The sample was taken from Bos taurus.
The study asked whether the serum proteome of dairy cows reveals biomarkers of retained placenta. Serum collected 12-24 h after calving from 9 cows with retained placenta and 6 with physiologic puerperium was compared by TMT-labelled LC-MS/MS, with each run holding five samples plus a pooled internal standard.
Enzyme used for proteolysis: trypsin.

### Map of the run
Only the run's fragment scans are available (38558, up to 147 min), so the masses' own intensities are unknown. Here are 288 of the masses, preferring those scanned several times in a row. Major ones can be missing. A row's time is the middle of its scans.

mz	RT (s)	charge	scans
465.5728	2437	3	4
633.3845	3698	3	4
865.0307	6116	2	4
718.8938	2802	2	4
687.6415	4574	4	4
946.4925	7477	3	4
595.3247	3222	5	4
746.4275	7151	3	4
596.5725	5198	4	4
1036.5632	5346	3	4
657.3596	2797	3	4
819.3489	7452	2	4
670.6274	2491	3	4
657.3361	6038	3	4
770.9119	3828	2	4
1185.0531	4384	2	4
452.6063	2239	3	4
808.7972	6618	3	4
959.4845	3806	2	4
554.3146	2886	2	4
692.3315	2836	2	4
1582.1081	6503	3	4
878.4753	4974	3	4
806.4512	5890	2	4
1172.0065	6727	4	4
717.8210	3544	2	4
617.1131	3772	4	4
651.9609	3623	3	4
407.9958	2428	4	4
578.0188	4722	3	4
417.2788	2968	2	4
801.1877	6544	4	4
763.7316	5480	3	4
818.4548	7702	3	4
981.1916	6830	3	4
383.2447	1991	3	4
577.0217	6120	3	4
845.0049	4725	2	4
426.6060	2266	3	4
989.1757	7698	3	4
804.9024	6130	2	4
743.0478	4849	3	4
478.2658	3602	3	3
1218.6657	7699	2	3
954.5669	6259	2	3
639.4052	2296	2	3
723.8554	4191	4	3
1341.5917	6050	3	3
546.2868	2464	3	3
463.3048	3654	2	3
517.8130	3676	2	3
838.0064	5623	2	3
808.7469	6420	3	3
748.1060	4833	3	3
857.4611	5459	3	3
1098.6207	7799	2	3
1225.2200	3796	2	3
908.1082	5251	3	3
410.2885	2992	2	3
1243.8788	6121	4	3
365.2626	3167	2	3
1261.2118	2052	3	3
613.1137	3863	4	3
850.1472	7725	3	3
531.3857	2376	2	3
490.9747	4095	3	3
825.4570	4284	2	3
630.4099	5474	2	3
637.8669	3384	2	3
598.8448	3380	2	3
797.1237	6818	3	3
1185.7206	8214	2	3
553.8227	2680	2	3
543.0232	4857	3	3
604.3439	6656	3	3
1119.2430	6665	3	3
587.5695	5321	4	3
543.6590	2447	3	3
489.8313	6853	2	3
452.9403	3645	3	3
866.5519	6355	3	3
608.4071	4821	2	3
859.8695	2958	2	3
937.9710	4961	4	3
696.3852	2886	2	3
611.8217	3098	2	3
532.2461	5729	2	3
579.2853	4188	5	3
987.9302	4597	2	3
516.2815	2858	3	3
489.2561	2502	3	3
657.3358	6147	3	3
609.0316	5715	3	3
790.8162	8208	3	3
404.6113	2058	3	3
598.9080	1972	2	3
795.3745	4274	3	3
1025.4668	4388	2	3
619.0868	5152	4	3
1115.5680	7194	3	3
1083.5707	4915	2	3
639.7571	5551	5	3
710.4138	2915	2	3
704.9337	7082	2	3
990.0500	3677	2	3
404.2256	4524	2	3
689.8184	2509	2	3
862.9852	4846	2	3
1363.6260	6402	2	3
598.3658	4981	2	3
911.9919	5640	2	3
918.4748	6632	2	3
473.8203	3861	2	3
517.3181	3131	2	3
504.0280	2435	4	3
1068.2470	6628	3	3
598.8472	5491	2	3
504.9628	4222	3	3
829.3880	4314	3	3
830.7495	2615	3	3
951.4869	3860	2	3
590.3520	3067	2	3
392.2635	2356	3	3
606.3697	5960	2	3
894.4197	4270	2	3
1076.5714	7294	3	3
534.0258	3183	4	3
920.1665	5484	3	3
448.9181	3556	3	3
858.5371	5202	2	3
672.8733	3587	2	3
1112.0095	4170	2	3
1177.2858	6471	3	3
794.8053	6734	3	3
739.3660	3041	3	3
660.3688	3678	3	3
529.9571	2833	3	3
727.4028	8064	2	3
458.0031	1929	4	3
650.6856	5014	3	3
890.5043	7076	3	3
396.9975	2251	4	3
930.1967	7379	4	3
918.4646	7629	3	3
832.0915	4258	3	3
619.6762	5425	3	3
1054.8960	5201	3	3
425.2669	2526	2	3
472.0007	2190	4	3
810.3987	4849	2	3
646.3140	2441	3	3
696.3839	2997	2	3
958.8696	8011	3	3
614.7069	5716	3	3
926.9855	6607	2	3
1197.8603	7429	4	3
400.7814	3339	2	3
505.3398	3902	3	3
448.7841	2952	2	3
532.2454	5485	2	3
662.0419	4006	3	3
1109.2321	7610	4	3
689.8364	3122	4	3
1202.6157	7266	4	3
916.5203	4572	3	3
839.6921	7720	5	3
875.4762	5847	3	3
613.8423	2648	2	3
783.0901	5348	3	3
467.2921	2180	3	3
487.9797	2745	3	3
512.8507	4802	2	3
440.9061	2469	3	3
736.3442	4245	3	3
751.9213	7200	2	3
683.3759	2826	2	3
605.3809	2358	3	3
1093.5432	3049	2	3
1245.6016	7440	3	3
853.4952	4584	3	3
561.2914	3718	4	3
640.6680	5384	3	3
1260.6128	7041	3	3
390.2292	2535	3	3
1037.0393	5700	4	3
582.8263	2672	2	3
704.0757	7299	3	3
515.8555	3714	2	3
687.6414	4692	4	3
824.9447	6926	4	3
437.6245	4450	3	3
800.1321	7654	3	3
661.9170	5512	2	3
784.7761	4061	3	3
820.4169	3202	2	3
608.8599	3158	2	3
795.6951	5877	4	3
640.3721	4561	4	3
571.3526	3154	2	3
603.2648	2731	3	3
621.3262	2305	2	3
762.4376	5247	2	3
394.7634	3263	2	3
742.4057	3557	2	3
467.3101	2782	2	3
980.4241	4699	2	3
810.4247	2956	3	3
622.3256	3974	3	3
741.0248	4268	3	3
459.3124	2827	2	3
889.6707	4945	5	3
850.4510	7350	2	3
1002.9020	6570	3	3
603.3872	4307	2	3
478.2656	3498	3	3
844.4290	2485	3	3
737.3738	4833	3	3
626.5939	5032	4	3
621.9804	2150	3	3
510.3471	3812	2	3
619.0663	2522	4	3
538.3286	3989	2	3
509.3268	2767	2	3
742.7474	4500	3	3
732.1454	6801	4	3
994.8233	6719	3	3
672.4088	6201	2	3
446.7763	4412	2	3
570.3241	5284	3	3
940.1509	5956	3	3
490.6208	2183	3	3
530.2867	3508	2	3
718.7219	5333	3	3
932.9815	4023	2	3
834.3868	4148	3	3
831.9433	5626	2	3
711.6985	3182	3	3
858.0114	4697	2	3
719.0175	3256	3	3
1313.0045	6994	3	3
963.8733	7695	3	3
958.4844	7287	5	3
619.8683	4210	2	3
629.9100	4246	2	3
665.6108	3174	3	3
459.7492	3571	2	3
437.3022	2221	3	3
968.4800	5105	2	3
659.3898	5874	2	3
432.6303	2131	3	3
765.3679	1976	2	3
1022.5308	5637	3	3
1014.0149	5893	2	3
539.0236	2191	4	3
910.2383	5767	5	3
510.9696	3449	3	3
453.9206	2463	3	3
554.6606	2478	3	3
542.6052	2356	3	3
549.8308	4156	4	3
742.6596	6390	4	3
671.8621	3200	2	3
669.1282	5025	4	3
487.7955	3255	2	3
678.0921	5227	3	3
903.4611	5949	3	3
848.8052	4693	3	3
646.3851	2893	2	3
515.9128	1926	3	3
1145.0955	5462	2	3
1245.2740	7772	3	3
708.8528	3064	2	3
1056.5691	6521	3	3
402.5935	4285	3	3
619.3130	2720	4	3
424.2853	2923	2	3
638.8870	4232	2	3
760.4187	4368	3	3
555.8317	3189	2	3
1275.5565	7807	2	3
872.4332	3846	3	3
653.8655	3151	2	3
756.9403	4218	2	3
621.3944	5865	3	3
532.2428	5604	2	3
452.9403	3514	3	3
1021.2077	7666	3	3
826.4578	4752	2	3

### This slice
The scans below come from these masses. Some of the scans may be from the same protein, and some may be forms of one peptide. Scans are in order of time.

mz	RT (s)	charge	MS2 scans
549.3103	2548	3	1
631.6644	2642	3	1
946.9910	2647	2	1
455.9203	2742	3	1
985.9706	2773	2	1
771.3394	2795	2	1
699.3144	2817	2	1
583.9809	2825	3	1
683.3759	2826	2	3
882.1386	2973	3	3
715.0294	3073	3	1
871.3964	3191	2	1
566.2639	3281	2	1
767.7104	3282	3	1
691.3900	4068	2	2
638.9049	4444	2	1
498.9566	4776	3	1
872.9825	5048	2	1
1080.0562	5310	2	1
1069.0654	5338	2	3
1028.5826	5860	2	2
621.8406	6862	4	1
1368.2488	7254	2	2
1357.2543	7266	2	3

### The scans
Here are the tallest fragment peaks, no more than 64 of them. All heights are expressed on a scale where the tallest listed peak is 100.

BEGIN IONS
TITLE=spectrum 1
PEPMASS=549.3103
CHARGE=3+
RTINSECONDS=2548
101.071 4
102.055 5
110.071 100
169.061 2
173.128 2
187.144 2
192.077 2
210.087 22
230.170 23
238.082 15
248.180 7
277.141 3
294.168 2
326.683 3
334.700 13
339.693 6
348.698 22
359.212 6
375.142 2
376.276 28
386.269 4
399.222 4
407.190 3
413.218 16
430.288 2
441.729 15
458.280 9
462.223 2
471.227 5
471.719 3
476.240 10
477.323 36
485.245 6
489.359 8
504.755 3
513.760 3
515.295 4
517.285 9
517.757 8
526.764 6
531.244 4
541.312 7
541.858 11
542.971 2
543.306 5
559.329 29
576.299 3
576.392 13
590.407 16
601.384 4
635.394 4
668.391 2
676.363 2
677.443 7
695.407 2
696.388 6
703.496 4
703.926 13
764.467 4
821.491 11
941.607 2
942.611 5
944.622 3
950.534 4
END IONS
Proposed peptide: (tmt)-EVTHEGSTVTK(tmt) (99%)
Source protein: IGL@ protein (IGL@, Q3T101)
Ion assignments: imm E (102.055) | imm H (110.071) | cleaved tag (230.170) | b4-H2O(2+) (339.693) | b4(2+) (348.698) | b1 (359.212) | y1 (376.276) | b5(2+) (413.218) | a2 (430.288) | b6(2+) (441.729) | b2 (458.280) | b7-H2O(2+) (476.240) | y2 (477.323) | b7(2+) (485.245) | b8-H2O(2+) (526.764) | b3-H2O (541.312) | precursor-H2O(3+) (543.306) | b3 (559.329) | b9-H2O(2+) (576.299) | y3 (576.392) | a4 (668.391) | y4 (677.443) | b4 (696.388) | y5 (764.467) | y6 (821.491) | y7 (950.534)

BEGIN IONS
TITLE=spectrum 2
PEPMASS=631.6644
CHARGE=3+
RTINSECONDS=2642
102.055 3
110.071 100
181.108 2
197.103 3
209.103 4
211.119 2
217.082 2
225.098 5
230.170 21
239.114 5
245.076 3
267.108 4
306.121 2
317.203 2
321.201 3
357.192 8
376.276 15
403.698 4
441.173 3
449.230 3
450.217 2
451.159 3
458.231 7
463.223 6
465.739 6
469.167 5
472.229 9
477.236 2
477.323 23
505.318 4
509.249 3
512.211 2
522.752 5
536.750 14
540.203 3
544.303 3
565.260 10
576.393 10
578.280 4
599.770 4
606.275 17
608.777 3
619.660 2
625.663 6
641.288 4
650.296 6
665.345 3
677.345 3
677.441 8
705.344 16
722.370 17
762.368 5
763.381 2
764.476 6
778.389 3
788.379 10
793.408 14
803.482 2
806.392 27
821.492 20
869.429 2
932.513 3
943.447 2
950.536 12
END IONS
Relative to scan 1, the neutral mass is about 247.06 Da heavier. Recurring here: scan 1's y1, y2, y3, y4, y5, y6 and y7. Shifted by that mass, divided by the ion's charge: that scan's b1 to 606.275 (b3 here), b2 to 705.344 (b4 here), b3 to 806.392 (b5 here), b4 to 943.447 (b6 here), b4(2+) to 472.229 (b6(2+) here).
Proposed peptide: (tmt)-SC(cam)EVTHEGSTVTK(tmt) (99%)
Source protein: IGL@ protein (IGL@, Q3T101)
Ion assignments: imm E (102.055) | imm H (110.071) | int. TH-CO (211.119) | cleaved tag (230.170) | int. TH (239.114) | int. HE (267.108) | b1 (317.203) | y1 (376.276) | b6-H2O(2+) (463.223) | b6(2+) (472.229) | b2 (477.236) | y2 (477.323) | b7(2+) (536.750) | y8(2+) (544.303) | b8(2+) (565.260) | y3 (576.393) | a3 (578.280) | b9-H2O(2+) (599.770) | b3 (606.275) | b9(2+) (608.777) | precursor-H2O(3+) (625.663) | b10-H2O(2+) (650.296) | a4 (677.345) | y4 (677.441) | b4 (705.344) | y5 (764.476) | b5-H2O (788.379) | y6-H2O (803.482) | b5 (806.392) | y6 (821.492) | b6 (943.447) | y7 (950.536)

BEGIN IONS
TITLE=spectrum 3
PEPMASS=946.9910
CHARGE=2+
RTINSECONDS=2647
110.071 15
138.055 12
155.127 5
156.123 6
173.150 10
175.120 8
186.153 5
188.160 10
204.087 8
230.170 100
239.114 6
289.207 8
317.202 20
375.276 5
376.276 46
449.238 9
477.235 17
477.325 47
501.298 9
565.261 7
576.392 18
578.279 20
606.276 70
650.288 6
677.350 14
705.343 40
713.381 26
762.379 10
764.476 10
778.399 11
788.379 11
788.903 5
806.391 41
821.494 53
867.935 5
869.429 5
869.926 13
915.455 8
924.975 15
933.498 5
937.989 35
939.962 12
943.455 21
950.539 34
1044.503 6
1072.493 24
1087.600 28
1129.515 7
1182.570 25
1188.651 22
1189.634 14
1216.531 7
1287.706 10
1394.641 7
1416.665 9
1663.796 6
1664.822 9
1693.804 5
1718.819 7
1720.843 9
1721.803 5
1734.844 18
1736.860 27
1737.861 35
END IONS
Same neutral mass as scan 2, in a different charge state and at about the same time. The peaks in common include scan 2's b6, b8(2+), y1, y2, y3, y5, y6 and y7.
Proposed peptide: (tmt)-SC(cam)EVTHEGSTVTK(tmt) (99%)
Source protein: IGL@ protein (IGL@, Q3T101)
Ion assignments: imm H (110.071) | cleaved tag (230.170) | int. TH (239.114) | a1 (289.207) | b1 (317.202) | y1 (376.276) | a2 (449.238) | b2 (477.235) | y2 (477.325) | b8(2+) (565.261) | y3 (576.392) | a3 (578.279) | b3 (606.276) | b10-H2O(2+) (650.288) | a4 (677.350) | b4 (705.343) | y5 (764.476) | a5 (778.399) | b5-H2O (788.379) | y12(2+) (788.903) | b5 (806.391) | y6 (821.494) | a6 (915.455) | y7-NH3 (933.498) | precursor-H2O(2+) (937.989) | b6 (943.455) | y7 (950.539) | a7 (1044.503) | b7 (1072.493) | y8 (1087.600) | b8 (1129.515) | y9 (1188.651) | b9 (1216.531) | y10 (1287.706) | b11 (1416.665)

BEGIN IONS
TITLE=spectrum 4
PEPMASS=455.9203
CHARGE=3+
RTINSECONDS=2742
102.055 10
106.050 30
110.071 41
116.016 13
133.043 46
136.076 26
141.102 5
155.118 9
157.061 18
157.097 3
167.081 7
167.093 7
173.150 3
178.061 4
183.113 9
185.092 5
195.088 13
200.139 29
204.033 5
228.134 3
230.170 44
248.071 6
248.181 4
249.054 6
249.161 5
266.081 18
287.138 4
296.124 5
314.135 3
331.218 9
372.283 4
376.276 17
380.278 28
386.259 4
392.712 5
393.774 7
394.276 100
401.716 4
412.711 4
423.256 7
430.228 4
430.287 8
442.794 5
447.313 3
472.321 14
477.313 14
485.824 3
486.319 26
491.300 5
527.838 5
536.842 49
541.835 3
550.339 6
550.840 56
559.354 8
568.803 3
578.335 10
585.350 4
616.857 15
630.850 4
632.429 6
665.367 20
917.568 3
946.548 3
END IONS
Proposed peptide: (tmt)-TVK(tmt)PSEC(cam)S (99%)
Source protein: IGL@ protein (IGL@, Q3T101)
Ion assignments: imm E (102.055) | y1 (106.050) | imm C(cam) (133.043) | cleaved tag (230.170) | y2-H2O (248.071) | y2 (266.081) | int. PSE-H2O (296.124) | int. PSE (314.135) | b1 (331.218) | b3(2+) (394.276) | b2 (430.287) | b5-H2O(2+) (477.313) | b5(2+) (486.319) | b6-H2O(2+) (541.835) | b6(2+) (550.840) | b7(2+) (630.850)

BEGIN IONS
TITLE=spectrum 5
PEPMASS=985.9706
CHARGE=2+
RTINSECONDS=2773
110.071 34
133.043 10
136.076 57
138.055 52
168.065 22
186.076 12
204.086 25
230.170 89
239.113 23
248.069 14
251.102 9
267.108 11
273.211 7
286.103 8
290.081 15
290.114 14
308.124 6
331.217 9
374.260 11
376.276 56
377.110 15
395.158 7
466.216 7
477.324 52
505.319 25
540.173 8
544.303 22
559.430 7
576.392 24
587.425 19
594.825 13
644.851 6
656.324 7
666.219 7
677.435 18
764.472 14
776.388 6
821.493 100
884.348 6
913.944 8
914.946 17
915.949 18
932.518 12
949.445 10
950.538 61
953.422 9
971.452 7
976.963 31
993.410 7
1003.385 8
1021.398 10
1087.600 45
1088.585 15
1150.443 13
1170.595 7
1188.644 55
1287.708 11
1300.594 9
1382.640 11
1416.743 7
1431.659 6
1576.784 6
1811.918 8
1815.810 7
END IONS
Compared with scan 2, the neutral mass is about 77.96 Da heavier. Shared peaks include scan 2's y1, y2, y3, y4, y5, y6, y7 and y8(2+). Shifted by that mass: scan 2's b1 to 395.158 (b4 here), b5 to 884.348 (b8 here), b6 to 1021.398 (b9 here).
Proposed peptide: GSYSC(cam)EVTHEGSTVTK(tmt) (99%)
Source protein: IGL@ protein (IGL@, Q3T101)
Ion assignments: imm H (110.071) | imm C(cam) (133.043) | imm Y (136.076) | cleaved tag (230.170) | int. TH (239.113) | int. SC(cam) (248.069) | int. SY (251.102) | int. HE (267.108) | int. C(cam)E (290.081) | b3-H2O (290.114) | b3 (308.124) | y1 (376.276) | int. SC(cam)E (377.110) | b4 (395.158) | y2 (477.324) | int. YSC(cam)E (540.173) | y8(2+) (544.303) | y3 (576.392) | y9(2+) (594.825) | b6-H2O (666.219) | y4 (677.435) | y5 (764.472) | y6 (821.493) | b8 (884.348) | y14(2+) (913.944) | y7-H2O (932.518) | y7 (950.538) | precursor-H2O(2+) (976.963) | a9 (993.410) | b9-H2O (1003.385) | b9 (1021.398) | y8 (1087.600) | b10 (1150.443) | y9 (1188.644) | y10 (1287.708) | y11 (1416.743) | y12 (1576.784)

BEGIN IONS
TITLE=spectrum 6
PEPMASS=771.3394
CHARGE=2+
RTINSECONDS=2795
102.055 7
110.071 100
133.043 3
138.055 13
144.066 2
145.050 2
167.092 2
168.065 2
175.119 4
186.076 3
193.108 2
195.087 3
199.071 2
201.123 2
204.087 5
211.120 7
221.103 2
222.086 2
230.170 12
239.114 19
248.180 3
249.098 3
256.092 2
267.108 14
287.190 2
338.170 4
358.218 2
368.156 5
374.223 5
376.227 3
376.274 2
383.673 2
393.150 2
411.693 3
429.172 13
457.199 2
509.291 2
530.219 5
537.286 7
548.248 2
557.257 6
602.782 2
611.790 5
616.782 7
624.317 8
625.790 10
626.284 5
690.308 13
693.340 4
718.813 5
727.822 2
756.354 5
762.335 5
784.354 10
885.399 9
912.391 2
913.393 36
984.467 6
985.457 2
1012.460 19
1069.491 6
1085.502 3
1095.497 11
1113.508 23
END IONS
Proposed peptide: (tmt)-GSYSC(cam)EVTHEGS (99%)
Source protein: IGL@ protein (IGL@, Q3T101)
Ion assignments: imm E (102.055) | imm H (110.071) | imm C(cam) (133.043) | int. VT (201.123) | int. TH-CO (211.120) | int. TH-H2O (221.103) | cleaved tag (230.170) | int. TH (239.114) | int. HE-H2O (249.098) | int. HE (267.108) | b1 (287.190) | int. THE (368.156) | b2 (374.223) | y4 (429.172) | a3 (509.291) | y5 (530.219) | b3 (537.286) | b9-H2O(2+) (616.782) | b4 (624.317) | b9(2+) (625.790) | b10(2+) (690.308) | b11(2+) (718.813) | a5 (756.354) | precursor-H2O(2+) (762.335) | b5 (784.354) | a6 (885.399) | b6 (913.393) | a7 (984.467) | b7 (1012.460) | b8-H2O (1095.497) | b8 (1113.508)

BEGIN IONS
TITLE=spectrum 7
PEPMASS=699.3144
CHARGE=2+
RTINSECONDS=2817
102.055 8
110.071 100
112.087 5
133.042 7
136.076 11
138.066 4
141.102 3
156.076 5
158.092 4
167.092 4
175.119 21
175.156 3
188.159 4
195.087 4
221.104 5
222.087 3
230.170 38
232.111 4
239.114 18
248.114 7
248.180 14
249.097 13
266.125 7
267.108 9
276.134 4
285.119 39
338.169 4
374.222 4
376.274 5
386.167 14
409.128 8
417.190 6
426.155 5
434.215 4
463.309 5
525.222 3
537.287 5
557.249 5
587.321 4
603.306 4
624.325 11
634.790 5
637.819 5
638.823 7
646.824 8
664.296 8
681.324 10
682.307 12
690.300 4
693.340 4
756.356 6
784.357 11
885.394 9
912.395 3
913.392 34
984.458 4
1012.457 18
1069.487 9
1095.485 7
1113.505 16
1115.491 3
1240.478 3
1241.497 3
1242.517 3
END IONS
Relative to scan 6, this peptide measures about 144.05 Da lighter. The peaks in common include scan 6's b2, b3, b4, b5, b6, b7 and b8. Shifted by that mass: that scan's y4 to 285.119 (y2 here), y5 to 386.167 (y3 here).
Proposed peptide: (tmt)-GSYSC(cam)EVTHE (99%)
Source protein: IGL@ protein (IGL@, Q3T101)
Ion assignments: imm E (102.055) | imm H (110.071) | imm C(cam) (133.042) | imm Y (136.076) | int. TH-H2O (221.104) | cleaved tag (230.170) | int. TH (239.114) | y2-H2O (267.108) | y2 (285.119) | b2 (374.222) | y3 (386.167) | b3 (537.287) | b4 (624.325) | precursor-H2O(2+) (690.300) | a5 (756.356) | b5 (784.357) | a6 (885.394) | b6 (913.392) | b7 (1012.457) | b8-H2O (1095.485) | b8 (1113.505)

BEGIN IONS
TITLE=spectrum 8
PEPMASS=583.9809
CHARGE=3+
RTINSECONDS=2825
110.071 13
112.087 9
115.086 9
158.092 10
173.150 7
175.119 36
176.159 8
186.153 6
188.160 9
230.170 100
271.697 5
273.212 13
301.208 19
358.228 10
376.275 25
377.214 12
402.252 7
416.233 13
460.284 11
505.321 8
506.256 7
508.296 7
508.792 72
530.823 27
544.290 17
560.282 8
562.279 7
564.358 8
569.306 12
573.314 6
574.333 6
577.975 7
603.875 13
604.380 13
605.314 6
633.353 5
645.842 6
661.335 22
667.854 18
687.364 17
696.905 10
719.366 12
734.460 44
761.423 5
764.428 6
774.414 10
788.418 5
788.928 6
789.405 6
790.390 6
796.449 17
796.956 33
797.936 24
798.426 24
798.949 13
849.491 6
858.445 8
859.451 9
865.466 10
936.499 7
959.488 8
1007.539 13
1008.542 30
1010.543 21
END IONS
Proposed peptide: (tmt)-ADGSTITRNVETTR (99%)
Source protein: IGL@ protein (IGL@, Q3T101)
Ion assignments: imm R-NH3 (112.087) | y1-NH3 (158.092) | y1 (175.119) | cleaved tag (230.170) | a1 (273.212) | b1 (301.208) | y3 (377.214) | b2 (416.233) | y4 (506.256) | b4 (560.282) | b9(2+) (573.314) | precursor-H2O(3+) (577.975) | b5 (661.335) | y12(2+) (667.854) | b11(2+) (687.364) | y6 (719.366) | b6 (774.414) | b13(2+) (788.418) | y7-NH3 (858.445) | y7-NH3 13C (859.451) | y8-NH3 (959.488)

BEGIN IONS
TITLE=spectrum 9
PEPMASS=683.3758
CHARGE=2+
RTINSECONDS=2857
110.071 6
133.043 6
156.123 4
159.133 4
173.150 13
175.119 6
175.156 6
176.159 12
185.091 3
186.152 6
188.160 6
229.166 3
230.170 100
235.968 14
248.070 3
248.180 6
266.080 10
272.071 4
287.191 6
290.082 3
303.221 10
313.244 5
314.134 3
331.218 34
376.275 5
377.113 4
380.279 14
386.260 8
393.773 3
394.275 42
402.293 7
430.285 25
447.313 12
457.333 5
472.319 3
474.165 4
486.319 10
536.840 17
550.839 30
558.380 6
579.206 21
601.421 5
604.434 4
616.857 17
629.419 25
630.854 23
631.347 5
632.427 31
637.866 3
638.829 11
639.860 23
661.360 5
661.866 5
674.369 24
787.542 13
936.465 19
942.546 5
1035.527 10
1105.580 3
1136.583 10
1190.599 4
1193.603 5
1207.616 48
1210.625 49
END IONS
The same neutral mass as scan 4, in a different charge state, but 2 min later. Recurring here: scan 4's b1, b2, b5(2+), b6(2+), b7(2+) and y2.
Proposed peptide: (tmt)-TVK(tmt)PSEC(cam)S (99%)
Source protein: IGL@ protein (IGL@, Q3T101)
Ion assignments: imm C(cam) (133.043) | cleaved tag (230.170) | y2-H2O (248.070) | y2 (266.080) | a1 (303.221) | int. PSE (314.134) | b1 (331.218) | y3-H2O (377.113) | a2 (402.293) | b2 (430.285) | int. PSEC(cam) (474.165) | b5(2+) (486.319) | b6(2+) (550.839) | y5 (579.206) | b7(2+) (630.854) | precursor-H2O(2+) (674.369) | b3 (787.542) | y6 (936.465) | y7 (1035.527)

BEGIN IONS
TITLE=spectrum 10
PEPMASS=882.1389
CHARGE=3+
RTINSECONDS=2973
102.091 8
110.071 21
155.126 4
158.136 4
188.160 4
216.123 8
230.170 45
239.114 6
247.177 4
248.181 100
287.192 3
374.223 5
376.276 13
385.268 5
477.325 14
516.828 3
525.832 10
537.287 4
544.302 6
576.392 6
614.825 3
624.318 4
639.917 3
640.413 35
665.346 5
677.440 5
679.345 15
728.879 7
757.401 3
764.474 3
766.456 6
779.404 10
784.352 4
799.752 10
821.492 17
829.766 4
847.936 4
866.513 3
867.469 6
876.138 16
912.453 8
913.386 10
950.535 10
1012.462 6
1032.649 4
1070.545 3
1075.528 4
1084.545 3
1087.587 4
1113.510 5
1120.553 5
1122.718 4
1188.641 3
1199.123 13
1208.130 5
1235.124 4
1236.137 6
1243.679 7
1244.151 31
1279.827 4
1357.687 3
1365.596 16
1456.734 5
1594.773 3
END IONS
Against scan 5, this peptide measures about 673.47 Da heavier. The peaks in common include that scan's y3, y4, y5, y6, y7, y8, y8(2+) and y9.
Proposed peptide: (tmt)-SK(tmt)GSYSC(cam)EVTHEGSTVTK(tmt) (90%)
Source protein: IGL@ protein (IGL@, Q3T101)
Ion assignments: imm H (110.071) | cleaved tag (230.170) | y5-NH3(2+) (374.223) | y1 (376.276) | y2 (477.325) | y8(2+) (544.302) | y3 (576.392) | b7(2+) (614.825) | y4 (677.440) | b8(2+) (679.345) | b9(2+) (728.879) | y5 (764.474) | b10(2+) (779.404) | y6 (821.492) | b11(2+) (847.936) | precursor-H2O(3+) (876.138) | b12(2+) (912.453) | y7 (950.535) | b16-H2O(2+) (1075.528) | b16(2+) (1084.545) | y8 (1087.587) | y9 (1188.641) | b8 (1357.687)

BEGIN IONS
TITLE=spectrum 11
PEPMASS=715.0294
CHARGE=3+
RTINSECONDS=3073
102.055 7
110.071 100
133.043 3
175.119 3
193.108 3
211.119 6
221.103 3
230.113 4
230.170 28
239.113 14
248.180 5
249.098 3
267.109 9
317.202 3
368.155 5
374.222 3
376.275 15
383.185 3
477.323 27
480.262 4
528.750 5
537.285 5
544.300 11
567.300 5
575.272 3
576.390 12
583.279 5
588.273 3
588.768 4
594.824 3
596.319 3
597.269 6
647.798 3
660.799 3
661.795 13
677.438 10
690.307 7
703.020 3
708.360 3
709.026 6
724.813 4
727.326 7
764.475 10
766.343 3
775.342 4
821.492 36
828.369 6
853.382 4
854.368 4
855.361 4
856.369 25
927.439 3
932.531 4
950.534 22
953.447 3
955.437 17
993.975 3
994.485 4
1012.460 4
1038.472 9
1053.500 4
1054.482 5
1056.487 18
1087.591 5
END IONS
Against scan 5, the neutral mass is about 172.14 Da heavier. The peaks in common include that scan's y3, y4, y5, y6, y7, y8, y8(2+) and y9(2+). Shifted by that mass: scan 5's b8 to 1056.487.
Proposed peptide: (tmt)-GSYSCEVTHEGSTVTK(tmt) (99%)
Source protein: IGL@ protein (IGL@, Q3T101)
Ion assignments: imm E (102.055) | imm H (110.071) | int. TH-CO (211.119) | int. TH-H2O (221.103) | cleaved tag (230.170) | int. TH (239.113) | int. HE-H2O (249.098) | int. HE (267.109) | int. THE (368.155) | b2 (374.222) | y1 (376.275) | y2 (477.323) | b3 (537.285) | y8(2+) (544.300) | y3 (576.390) | b9-H2O(2+) (588.273) | y9(2+) (594.824) | b9(2+) (597.269) | b10(2+) (661.795) | y4 (677.438) | b11(2+) (690.307) | precursor-H2O(3+) (709.026) | b12-H2O(2+) (724.813) | b5 (727.326) | y5 (764.475) | b13-H2O(2+) (775.342) | y6 (821.492) | a6 (828.369) | b6 (856.369) | a7 (927.439) | y7-H2O (932.531) | y7 (950.534) | b7 (955.437) | b8-H2O (1038.472) | b8 (1056.487) | y8 (1087.591)

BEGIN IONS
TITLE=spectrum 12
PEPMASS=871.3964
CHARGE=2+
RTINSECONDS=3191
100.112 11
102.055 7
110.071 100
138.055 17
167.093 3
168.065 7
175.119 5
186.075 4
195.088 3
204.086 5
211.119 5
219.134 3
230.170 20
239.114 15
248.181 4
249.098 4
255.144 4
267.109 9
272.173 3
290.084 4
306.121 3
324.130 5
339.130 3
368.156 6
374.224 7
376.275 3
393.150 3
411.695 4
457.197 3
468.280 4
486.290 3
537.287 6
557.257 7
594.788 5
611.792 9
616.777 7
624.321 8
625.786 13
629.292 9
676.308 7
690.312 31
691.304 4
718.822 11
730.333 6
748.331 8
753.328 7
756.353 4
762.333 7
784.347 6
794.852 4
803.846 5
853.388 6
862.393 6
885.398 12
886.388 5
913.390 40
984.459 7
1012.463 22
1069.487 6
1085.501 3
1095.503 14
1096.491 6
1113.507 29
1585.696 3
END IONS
Against scan 6, the neutral mass is about 200.11 Da heavier. The peaks in common include that scan's b4, b5, b6, b7, b8, b9(2+), b10(2+) and b11(2+). Moved by the same mass: scan 6's y4 to 629.292 (y6 here), y5 to 730.333 (y7 here).
Proposed peptide: (tmt)-GSYSC(cam)EVTHEGSTV (99%)
Source protein: IGL@ protein (IGL@, Q3T101)
Ion assignments: imm E (102.055) | imm H (110.071) | int. TH-CO (211.119) | y2 (219.134) | cleaved tag (230.170) | int. TH (239.114) | int. HE-H2O (249.098) | int. HE (267.109) | int. HEG-H2O (306.121) | int. HEG (324.130) | int. THE (368.156) | b2 (374.224) | b3 (537.287) | b9-H2O(2+) (616.777) | b4 (624.321) | b9(2+) (625.786) | y6 (629.292) | b10(2+) (690.312) | b11(2+) (718.822) | y7 (730.333) | b12-H2O(2+) (753.328) | a5 (756.353) | b12(2+) (762.333) | b5 (784.347) | b13-H2O(2+) (803.846) | precursor-H2O(2+) (862.393) | a6 (885.398) | b6 (913.390) | a7 (984.459) | b7 (1012.463) | b8-H2O (1095.503) | b8 (1113.507)

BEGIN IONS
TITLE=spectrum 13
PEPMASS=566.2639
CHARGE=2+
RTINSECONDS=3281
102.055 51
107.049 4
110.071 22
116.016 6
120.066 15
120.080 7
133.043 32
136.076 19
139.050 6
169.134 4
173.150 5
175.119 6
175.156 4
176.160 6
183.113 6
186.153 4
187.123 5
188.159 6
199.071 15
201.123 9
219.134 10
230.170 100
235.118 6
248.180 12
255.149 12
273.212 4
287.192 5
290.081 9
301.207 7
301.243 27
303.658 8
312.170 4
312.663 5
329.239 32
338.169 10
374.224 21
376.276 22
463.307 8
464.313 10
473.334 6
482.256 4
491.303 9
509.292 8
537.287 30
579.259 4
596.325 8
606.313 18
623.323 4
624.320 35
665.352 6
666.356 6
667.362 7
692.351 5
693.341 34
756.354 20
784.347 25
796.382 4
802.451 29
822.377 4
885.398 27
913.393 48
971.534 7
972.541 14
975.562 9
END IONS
Relative to scan 7, this peptide measures about 266.10 Da lighter. Shared peaks include that scan's b2, b3, b4, b5 and b6. Shifted by that mass: that scan's y3 to 120.066 (y1 here).
Proposed peptide: (tmt)-GSYSC(cam)EVT (99%)
Source protein: IGL@ protein (IGL@, Q3T101)
Ion assignments: y1-H2O (102.055) | y1 (120.066) | imm C(cam) (133.043) | imm Y (136.076) | y2-H2O (201.123) | y2 (219.134) | cleaved tag (230.170) | b1 (287.192) | b2 (374.224) | a3 (509.292) | b3 (537.287) | a4 (596.325) | b4-H2O (606.313) | b4 (624.320) | a5 (756.354) | b5 (784.347) | a6 (885.398) | b6 (913.393)

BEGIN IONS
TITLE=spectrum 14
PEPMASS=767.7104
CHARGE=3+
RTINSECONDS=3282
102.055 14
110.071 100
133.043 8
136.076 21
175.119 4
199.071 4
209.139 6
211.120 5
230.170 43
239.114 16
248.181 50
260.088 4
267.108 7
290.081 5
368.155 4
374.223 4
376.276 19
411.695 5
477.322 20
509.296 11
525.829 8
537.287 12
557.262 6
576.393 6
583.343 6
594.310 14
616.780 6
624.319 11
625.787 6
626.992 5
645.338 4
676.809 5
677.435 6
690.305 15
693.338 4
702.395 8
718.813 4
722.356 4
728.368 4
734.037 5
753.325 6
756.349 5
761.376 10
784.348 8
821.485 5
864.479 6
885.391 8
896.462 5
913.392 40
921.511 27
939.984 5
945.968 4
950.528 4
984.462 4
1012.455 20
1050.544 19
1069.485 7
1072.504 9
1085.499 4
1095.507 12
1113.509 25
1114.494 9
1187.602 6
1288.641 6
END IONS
Against scan 12, this peptide measures about 559.33 Da heavier. Recurring here: scan 12's b4, b5, b6, b7, b8, b9(2+), b10(2+) and b11(2+).
Proposed peptide: (tmt)-GSYSC(cam)EVTHEGSTVTK(tmt)T (90%)
Source protein: IGL@ protein (IGL@, Q3T101)
Ion assignments: y1-H2O (102.055) | imm H (110.071) | imm C(cam) (133.043) | imm Y (136.076) | int. TH-CO (211.120) | cleaved tag (230.170) | int. TH (239.114) | int. HE (267.108) | int. C(cam)E (290.081) | int. THE (368.155) | b2 (374.223) | y2 (477.322) | a3 (509.296) | b3 (537.287) | b9-H2O(2+) (616.780) | b4 (624.319) | b9(2+) (625.787) | y10(2+) (645.338) | y4 (677.435) | b10(2+) (690.305) | b11(2+) (718.813) | b12-H2O(2+) (753.325) | a5 (756.349) | b5 (784.348) | a6 (885.391) | b6 (913.392) | a7 (984.462) | b7 (1012.455) | b8-H2O (1095.507) | b8 (1113.509)

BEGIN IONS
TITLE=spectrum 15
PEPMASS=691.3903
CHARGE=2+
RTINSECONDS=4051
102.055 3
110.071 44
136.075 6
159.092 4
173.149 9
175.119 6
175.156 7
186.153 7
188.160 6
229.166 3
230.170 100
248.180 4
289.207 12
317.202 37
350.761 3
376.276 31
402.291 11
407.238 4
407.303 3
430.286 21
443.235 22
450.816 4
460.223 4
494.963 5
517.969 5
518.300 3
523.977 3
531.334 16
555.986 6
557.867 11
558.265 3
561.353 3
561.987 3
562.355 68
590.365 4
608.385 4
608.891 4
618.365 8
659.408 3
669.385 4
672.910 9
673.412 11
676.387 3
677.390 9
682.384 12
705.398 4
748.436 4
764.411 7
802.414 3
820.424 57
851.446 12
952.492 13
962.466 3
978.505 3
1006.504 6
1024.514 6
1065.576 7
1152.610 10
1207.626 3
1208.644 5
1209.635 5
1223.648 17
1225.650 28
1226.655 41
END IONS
Proposed peptide: (tmt)-SLTSSDWK(tmt) (99%)
Source protein: IGL@ protein (IGL@, Q3T101)
Ion assignments: imm W (159.092) | cleaved tag (230.170) | a1 (289.207) | b1 (317.202) | y1 (376.276) | a2 (402.291) | b2 (430.286) | b3 (531.334) | y2 (562.355) | b4 (618.365) | precursor-H2O(2+) (682.384) | b5 (705.398) | y4 (764.411) | b6-H2O (802.414) | b6 (820.424) | y5 (851.446) | y6 (952.492) | a7 (978.505) | b7 (1006.504) | y7 (1065.576)

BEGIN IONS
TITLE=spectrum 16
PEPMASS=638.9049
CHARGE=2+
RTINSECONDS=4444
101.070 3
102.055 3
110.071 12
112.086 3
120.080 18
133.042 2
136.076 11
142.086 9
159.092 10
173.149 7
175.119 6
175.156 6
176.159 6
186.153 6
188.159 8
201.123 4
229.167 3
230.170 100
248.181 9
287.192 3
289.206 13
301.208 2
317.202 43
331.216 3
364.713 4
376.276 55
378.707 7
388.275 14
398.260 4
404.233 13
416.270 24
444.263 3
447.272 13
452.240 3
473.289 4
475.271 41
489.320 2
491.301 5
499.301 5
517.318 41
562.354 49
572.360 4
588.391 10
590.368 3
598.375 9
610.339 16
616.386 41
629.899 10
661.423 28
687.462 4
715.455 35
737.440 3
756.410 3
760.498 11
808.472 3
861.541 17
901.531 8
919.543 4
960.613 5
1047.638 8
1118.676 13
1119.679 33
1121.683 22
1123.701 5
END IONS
Proposed peptide: (tmt)-SVTVVWK(tmt) (99%)
Source protein: IGL@ protein (IGL@, Q3T101)
Ion assignments: imm W (159.092) | int. VT (201.123) | cleaved tag (230.170) | a1 (289.206) | b1 (317.202) | y1 (376.276) | a2 (388.275) | b2-H2O (398.260) | b2 (416.270) | a3 (489.320) | b3 (517.318) | y2 (562.354) | a4 (588.391) | b4-H2O (598.375) | b4 (616.386) | precursor-H2O(2+) (629.899) | y3 (661.423) | a5 (687.462) | b5 (715.455) | y4 (760.498) | y5 (861.541) | b6 (901.531) | y6 (960.613)

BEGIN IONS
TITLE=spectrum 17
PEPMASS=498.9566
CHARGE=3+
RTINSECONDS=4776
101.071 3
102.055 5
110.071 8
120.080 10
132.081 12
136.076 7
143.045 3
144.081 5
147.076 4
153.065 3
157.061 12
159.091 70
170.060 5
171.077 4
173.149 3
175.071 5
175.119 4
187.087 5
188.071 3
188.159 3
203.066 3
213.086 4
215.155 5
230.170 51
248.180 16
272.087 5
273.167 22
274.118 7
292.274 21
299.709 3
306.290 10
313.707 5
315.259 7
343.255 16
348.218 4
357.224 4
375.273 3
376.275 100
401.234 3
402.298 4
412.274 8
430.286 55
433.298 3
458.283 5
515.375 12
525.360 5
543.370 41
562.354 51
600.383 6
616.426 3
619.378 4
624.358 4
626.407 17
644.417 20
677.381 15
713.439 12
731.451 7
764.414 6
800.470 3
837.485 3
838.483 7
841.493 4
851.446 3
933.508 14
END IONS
Relative to scan 15, the neutral mass is about 113.08 Da heavier. Recurring here: scan 15's y1, y2, y4 and y5. Shifted by that mass: that scan's b1 to 430.286 (b2 here), b2 to 543.370 (b3 here), b3 to 644.417 (b4 here), b4 to 731.451 (b5 here), b6 to 933.508 (b7 here).
Proposed peptide: (tmt)-LSLTSSDWK(tmt) (99%)
Source protein: IGL@ protein (IGL@, Q3T101)
Ion assignments: int. SS-CO (147.076) | int. SS-H2O (157.061) | imm W (159.091) | int. SS (175.071) | int. SD (203.066) | cleaved tag (230.170) | y2-NH3(2+) (273.167) | a1 (315.259) | b1 (343.255) | y1 (376.275) | b2-H2O (412.274) | b2 (430.286) | a3 (515.375) | b3-H2O (525.360) | b3 (543.370) | y2 (562.354) | a4 (616.426) | b4-H2O (626.407) | b4 (644.417) | y3 (677.381) | b5-H2O (713.439) | b5 (731.451) | y4 (764.414) | b6-H2O (800.470) | y5 (851.446) | b7 (933.508)

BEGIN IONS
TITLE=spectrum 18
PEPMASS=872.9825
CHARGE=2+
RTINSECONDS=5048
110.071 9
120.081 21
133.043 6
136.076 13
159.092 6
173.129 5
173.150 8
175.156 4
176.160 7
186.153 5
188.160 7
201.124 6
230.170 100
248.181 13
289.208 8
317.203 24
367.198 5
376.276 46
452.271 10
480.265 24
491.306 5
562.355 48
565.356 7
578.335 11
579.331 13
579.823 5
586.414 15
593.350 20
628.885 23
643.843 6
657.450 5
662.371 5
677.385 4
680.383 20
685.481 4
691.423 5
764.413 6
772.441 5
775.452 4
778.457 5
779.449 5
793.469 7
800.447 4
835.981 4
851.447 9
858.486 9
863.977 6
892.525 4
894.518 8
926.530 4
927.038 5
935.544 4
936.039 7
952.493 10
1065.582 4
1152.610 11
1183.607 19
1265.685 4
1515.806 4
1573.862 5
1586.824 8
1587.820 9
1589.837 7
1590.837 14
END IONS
Relative to scan 17, the neutral mass is about 250.10 Da heavier. The peaks in common include that scan's y1, y2, y3, y4 and y5. Moved by the same mass: that scan's b1 to 593.350 (b3 here), b2 to 680.383 (b4 here), b3 to 793.469 (b5 here), b4 to 894.518 (b6 here), b7 to 1183.607 (b9 here).
Proposed peptide: (tmt)-SYLSLTSSDWK(tmt) (99%)
Source protein: IGL@ protein (IGL@, Q3T101)
Ion assignments: imm Y (136.076) | imm W (159.092) | int. LS-CO (173.129) | int. LS (201.124) | cleaved tag (230.170) | a1 (289.208) | b1 (317.203) | y1 (376.276) | a2 (452.271) | b2 (480.265) | y2 (562.355) | a3 (565.356) | b3 (593.350) | b4-H2O (662.371) | y3 (677.385) | b4 (680.383) | y4 (764.413) | b5-H2O (775.452) | b5 (793.469) | y5 (851.447) | precursor-H2O(2+) (863.977) | b6 (894.518) | y6 (952.493) | y7 (1065.582) | y8 (1152.610) | b9 (1183.607) | y9 (1265.685)

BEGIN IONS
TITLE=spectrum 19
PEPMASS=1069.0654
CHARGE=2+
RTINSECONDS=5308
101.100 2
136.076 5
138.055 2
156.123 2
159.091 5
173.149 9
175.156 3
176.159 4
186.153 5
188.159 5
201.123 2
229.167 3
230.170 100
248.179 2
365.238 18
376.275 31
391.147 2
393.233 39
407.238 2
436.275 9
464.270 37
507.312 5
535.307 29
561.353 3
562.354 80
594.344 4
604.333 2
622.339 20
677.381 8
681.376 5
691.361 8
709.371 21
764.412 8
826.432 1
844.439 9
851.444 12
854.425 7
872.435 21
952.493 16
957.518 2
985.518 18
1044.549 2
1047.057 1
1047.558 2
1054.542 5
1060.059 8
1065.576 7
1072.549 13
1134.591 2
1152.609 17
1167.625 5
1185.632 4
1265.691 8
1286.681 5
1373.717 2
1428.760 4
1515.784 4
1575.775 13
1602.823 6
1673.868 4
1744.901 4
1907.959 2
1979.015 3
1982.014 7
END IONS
Relative to scan 18, the neutral mass is about 392.17 Da heavier. Recurring here: that scan's y2, y3, y4, y5, y6, y7, y8 and y9. Moved by the same mass: that scan's b1 to 709.371 (b5 here), b2 to 872.435 (b6 here), b3 to 985.518 (b7 here), b4 to 1072.549 (b8 here), b5 to 1185.632 (b9 here).
Proposed peptide: (tmt)-YAASSYLSLTSSDWK(tmt) (99%)
Source protein: IGL@ protein (IGL@, Q3T101)
Ion assignments: imm Y (136.076) | imm W (159.091) | int. LS (201.123) | cleaved tag (230.170) | a1 (365.238) | y1 (376.275) | int. TSSD (391.147) | b1 (393.233) | a2 (436.275) | b2 (464.270) | a3 (507.312) | b3 (535.307) | y2 (562.354) | a4 (594.344) | b4-H2O (604.333) | b4 (622.339) | y3 (677.381) | a5 (681.376) | b5-H2O (691.361) | b5 (709.371) | y4 (764.412) | a6 (844.439) | y5 (851.444) | b6-H2O (854.425) | b6 (872.435) | y6 (952.493) | a7 (957.518) | b7 (985.518) | a8 (1044.549) | y7-H2O (1047.558) | b8-H2O (1054.542) | precursor-H2O(2+) (1060.059) | y7 (1065.576) | b8 (1072.549) | y8-H2O (1134.591) | y8 (1152.609) | b9-H2O (1167.625) | b9 (1185.632) | y9 (1265.691) | b10 (1286.681) | b11 (1373.717) | y10 (1428.760) | y11 (1515.784) | b13 (1575.775) | y12 (1602.823) | y13 (1673.868) | y14 (1744.901)

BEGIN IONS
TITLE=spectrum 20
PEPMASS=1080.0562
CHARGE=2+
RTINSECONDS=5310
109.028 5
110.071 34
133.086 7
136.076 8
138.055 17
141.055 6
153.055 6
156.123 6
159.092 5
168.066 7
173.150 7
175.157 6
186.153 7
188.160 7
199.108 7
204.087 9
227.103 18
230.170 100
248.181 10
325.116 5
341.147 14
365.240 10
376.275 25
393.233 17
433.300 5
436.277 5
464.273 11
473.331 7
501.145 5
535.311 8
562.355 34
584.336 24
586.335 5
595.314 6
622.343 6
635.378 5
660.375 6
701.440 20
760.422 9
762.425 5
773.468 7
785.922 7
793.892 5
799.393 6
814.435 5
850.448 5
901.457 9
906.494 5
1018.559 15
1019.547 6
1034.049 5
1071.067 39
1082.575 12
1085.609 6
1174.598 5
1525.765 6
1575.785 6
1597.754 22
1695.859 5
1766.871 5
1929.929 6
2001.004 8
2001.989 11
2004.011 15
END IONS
Against scan 19, this peptide measures about 21.98 Da heavier. The peaks in common include that scan's b1, b2, b3, b4, y1 and y2. Shifted by that mass: scan 19's b13 to 1597.754, y8 to 1174.598, y13 to 1695.859, y14 to 1766.871.
Proposed peptide: (tmt)-YAASSYLSLTSSDWK(tmt) + a sodium ion in place of a proton (+21.982 Da) (site open) (90%)
Source protein: IGL@ protein (IGL@, Q3T101)
Ion assignments: imm Y (136.076) | imm W (159.092) | cleaved tag (230.170) | a1 (365.240) | y1 (376.275) | b1 (393.233) | a2 (436.277) | b2 (464.273) | b3 (535.311) | y2 (562.355) | b4 (622.343) | precursor-H2O(2+) (1071.067) | y8 (1174.598) | b13 (1597.754) | y13 (1695.859) | y14 (1766.871)

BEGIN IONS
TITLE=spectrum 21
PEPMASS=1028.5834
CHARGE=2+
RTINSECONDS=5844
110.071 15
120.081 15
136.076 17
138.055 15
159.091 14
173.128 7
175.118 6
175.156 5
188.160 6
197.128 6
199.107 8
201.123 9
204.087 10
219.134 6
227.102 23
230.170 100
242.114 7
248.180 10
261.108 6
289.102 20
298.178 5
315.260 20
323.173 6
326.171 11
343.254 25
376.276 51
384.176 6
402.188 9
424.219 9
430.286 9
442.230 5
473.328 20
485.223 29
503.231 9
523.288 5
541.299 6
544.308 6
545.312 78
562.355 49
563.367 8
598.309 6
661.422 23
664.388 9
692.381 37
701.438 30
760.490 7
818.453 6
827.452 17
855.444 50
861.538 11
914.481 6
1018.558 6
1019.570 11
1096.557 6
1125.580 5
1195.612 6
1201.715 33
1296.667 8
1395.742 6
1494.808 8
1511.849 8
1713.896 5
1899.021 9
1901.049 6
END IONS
Against scan 16, the neutral mass is about 779.36 Da heavier. The peaks in common include scan 16's y1, y2, y3, y4 and y5. Moved by the same mass: scan 16's b1 to 1096.557 (b8 here), b2 to 1195.612 (b9 here), b3 to 1296.667 (b10 here), b4 to 1395.742 (b11 here), b5 to 1494.808 (b12 here).
Proposed peptide: (tmt)-ISDFYPGSVTVVWK(tmt) (99%)
Source protein: IGL@ protein (IGL@, Q3T101)
Ion assignments: imm F (120.081) | imm Y (136.076) | imm W (159.091) | int. VT-CO (173.128) | int. VT (201.123) | cleaved tag (230.170) | int. PGS (242.114) | a1 (315.260) | b1 (343.254) | y1 (376.276) | b2 (430.286) | int. PGSVT (442.230) | int. PGSVTV (541.299) | b3 (545.312) | y2 (562.355) | y3 (661.422) | a4 (664.388) | b4 (692.381) | y4 (760.490) | a5 (827.452) | b5 (855.444) | y5 (861.538) | precursor-H2O(2+) (1019.570) | b8 (1096.557) | b9 (1195.612) | y9 (1201.715) | b10 (1296.667) | b11 (1395.742) | b12 (1494.808) | y11 (1511.849) | y13 (1713.896)

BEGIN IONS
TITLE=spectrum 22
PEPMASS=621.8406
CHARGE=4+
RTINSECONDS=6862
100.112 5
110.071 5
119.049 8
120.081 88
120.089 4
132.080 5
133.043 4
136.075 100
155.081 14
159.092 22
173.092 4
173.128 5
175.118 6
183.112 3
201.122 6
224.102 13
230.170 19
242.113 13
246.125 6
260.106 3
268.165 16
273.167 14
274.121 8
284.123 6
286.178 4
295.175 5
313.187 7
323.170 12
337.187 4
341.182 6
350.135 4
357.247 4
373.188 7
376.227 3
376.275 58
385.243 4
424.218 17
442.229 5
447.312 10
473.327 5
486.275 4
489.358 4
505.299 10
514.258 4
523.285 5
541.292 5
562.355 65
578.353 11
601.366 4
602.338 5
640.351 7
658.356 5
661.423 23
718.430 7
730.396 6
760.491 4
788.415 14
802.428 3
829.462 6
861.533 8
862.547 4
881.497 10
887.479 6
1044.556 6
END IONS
Relative to scan 21, this peptide measures about 428.18 Da heavier. The peaks in common include that scan's y1, y2, y3, y4 and y5.
Proposed peptide: ATLVC(cam)LISDFYPGSVTVVWK(tmt) (99%)
Source protein: IGL@ protein (IGL@, Q3T101)
Ion assignments: imm F (120.081) | imm C(cam) (133.043) | imm Y (136.075) | b2-H2O (155.081) | imm W (159.092) | b2 (173.092) | int. IS-CO (173.128) | int. IS-H2O (183.112) | int. IS (201.122) | int. PGS-H2O (224.102) | cleaved tag (230.170) | int. PGS (242.113) | int. C(cam)L-CO (246.125) | int. VC(cam) (260.106) | b3-H2O (268.165) | y2-NH3(2+) (273.167) | int. C(cam)L (274.121) | b3 (286.178) | int. PGSV (341.182) | int. SDF (350.135) | a4 (357.247) | int. LVC(cam) (373.188) | y1 (376.275) | b4 (385.243) | int. PGSVT (442.229) | int. LVC(cam)L (486.275) | y2 (562.355) | y9(2+) (601.366) | b6-H2O (640.351) | b6 (658.356) | y3 (661.423) | y4 (760.491) | y5 (861.533)

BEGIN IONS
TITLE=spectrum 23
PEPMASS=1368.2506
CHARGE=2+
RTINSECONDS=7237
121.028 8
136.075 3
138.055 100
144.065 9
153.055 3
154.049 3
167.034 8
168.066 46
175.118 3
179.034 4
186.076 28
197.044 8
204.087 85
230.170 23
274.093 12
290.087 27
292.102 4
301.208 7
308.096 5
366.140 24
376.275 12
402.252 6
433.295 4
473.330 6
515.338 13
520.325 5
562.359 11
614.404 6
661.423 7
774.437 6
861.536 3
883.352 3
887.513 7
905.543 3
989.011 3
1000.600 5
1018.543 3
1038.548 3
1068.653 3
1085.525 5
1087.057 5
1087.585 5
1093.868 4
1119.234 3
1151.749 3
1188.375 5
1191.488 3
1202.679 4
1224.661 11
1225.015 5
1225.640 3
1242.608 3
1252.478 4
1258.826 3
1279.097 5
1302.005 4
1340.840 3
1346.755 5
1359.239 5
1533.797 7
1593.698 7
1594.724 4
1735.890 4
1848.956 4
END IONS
Against scan 22, the neutral mass is about 251.15 Da heavier. Shared peaks include scan 22's y1, y2, y3 and y5.
Proposed peptide: (tmt)-ATLVC(cam)LISDFYPGSVTVVWK(tmt) with a sodium ion in place of a proton (+21.982 Da) (unlocalised) (90%)
Source protein: IGL@ protein (IGL@, Q3T101)
Ion assignments: imm Y (136.075) | cleaved tag (230.170) | b1 (301.208) | y1 (376.275) | b2 (402.252) | b3 (515.338) | y2 (562.359) | b4 (614.404) | y3 (661.423) | b5 (774.437) | y5 (861.536) | b6 (887.513) | b7 (1000.600) | b9 (1224.661) | y10-H2O (1346.755) | precursor-H2O(2+) (1359.239) | y13 (1735.890) | y14 (1848.956)

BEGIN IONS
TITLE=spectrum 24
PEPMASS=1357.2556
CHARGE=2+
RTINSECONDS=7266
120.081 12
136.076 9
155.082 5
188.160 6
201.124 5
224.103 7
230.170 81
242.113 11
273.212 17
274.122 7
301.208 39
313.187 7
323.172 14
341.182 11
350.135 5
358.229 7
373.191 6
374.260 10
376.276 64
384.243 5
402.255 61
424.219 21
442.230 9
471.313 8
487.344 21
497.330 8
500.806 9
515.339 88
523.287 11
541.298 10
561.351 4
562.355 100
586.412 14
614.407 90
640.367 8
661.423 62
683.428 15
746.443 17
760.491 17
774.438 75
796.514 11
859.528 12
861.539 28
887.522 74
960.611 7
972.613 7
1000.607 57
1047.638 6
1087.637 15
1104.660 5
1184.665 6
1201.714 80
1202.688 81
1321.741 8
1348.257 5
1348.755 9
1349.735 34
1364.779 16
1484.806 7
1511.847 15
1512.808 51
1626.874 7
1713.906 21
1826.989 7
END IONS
Compared with scan 22, the neutral mass is about 229.16 Da heavier. Shared peaks include that scan's y1, y2, y3, y4 and y5. Moved by the same mass: that scan's b2 to 402.255, b3 to 515.339, b4 to 614.407, b6 to 887.522.
Proposed peptide: (tmt)-ATLVC(cam)LISDFYPGSVTVVWK(tmt) (99%)
Source protein: IGL@ protein (IGL@, Q3T101)
Ion assignments: imm F (120.081) | imm Y (136.076) | int. PG (155.082) | int. IS (201.124) | int. PGS-H2O (224.103) | cleaved tag (230.170) | int. PGS (242.113) | a1 (273.212) | int. C(cam)L (274.122) | b1 (301.208) | int. PGSV (341.182) | int. SDF (350.135) | int. LVC(cam) (373.191) | a2 (374.260) | y1 (376.276) | b2-H2O (384.243) | b2 (402.255) | int. PGSVT (442.230) | a3 (487.344) | b3-H2O (497.330) | b3 (515.339) | int. PGSVTV (541.298) | y2 (562.355) | a4 (586.412) | b4 (614.407) | y3 (661.423) | a5 (746.443) | y4 (760.491) | b5 (774.438) | a6 (859.528) | y5 (861.539) | b6 (887.522) | y6 (960.611) | a7 (972.613) | b7 (1000.607) | y7 (1047.638) | b8 (1087.637) | y8 (1104.660) | b9-H2O (1184.665) | y9 (1201.714) | a10 (1321.741) | precursor-H2O(2+) (1348.257) | precursor-H2O(2+) 13C (1348.755) | b10 (1349.735) | y10 (1364.779) | a11 (1484.806) | y11 (1511.847) | b11 (1512.808) | y12 (1626.874) | y13 (1713.906) | y14 (1826.989)

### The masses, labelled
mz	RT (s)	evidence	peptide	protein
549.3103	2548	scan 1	(tmt)-EVTHEGSTVTK(tmt)	IGL@
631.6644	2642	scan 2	(tmt)-SC(cam)EVTHEGSTVTK(tmt)	IGL@
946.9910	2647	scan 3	(tmt)-SC(cam)EVTHEGSTVTK(tmt)	IGL@
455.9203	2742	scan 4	(tmt)-TVK(tmt)PSEC(cam)S	IGL@
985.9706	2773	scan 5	GSYSC(cam)EVTHEGSTVTK(tmt)	IGL@
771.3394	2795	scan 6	(tmt)-GSYSC(cam)EVTHEGS	IGL@
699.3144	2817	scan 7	(tmt)-GSYSC(cam)EVTHE	IGL@
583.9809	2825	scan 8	(tmt)-ADGSTITRNVETTR	IGL@
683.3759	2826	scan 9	(tmt)-TVK(tmt)PSEC(cam)S	IGL@
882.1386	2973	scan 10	(tmt)-SK(tmt)GSYSC(cam)EVTHEGSTVTK(tmt)	IGL@
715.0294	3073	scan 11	(tmt)-GSYSCEVTHEGSTVTK(tmt)	IGL@
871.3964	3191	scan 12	(tmt)-GSYSC(cam)EVTHEGSTV	IGL@
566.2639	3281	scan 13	(tmt)-GSYSC(cam)EVT	IGL@
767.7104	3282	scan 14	(tmt)-GSYSC(cam)EVTHEGSTVTK(tmt)T	IGL@
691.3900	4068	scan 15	(tmt)-SLTSSDWK(tmt)	IGL@
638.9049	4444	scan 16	(tmt)-SVTVVWK(tmt)	IGL@
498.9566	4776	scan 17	(tmt)-LSLTSSDWK(tmt)	IGL@
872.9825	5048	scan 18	(tmt)-SYLSLTSSDWK(tmt)	IGL@
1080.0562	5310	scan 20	(tmt)-YAASSYLSLTSSDWK(tmt) + a sodium ion in place of a proton (+21.982 Da) (site open)	IGL@
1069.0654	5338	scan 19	(tmt)-YAASSYLSLTSSDWK(tmt)	IGL@
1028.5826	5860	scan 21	(tmt)-ISDFYPGSVTVVWK(tmt)	IGL@
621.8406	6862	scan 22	ATLVC(cam)LISDFYPGSVTVVWK(tmt)	IGL@
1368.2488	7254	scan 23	(tmt)-ATLVC(cam)LISDFYPGSVTVVWK(tmt) with a sodium ion in place of a proton (+21.982 Da) (unlocalised)	IGL@
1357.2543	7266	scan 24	(tmt)-ATLVC(cam)LISDFYPGSVTVVWK(tmt)	IGL@

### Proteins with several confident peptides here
- Scans 1, 2, 3, 4, 5, 6, 7, 8, 9, 10, 11, 12, 13, 14, 15, 16, 17, 18, 19, 20, 21, 22, 23 and 24: 18 peptides of IGL@ protein (IGL@, Q3T101). These scans cover residues 153-186 and 195-235 of its 235 residues.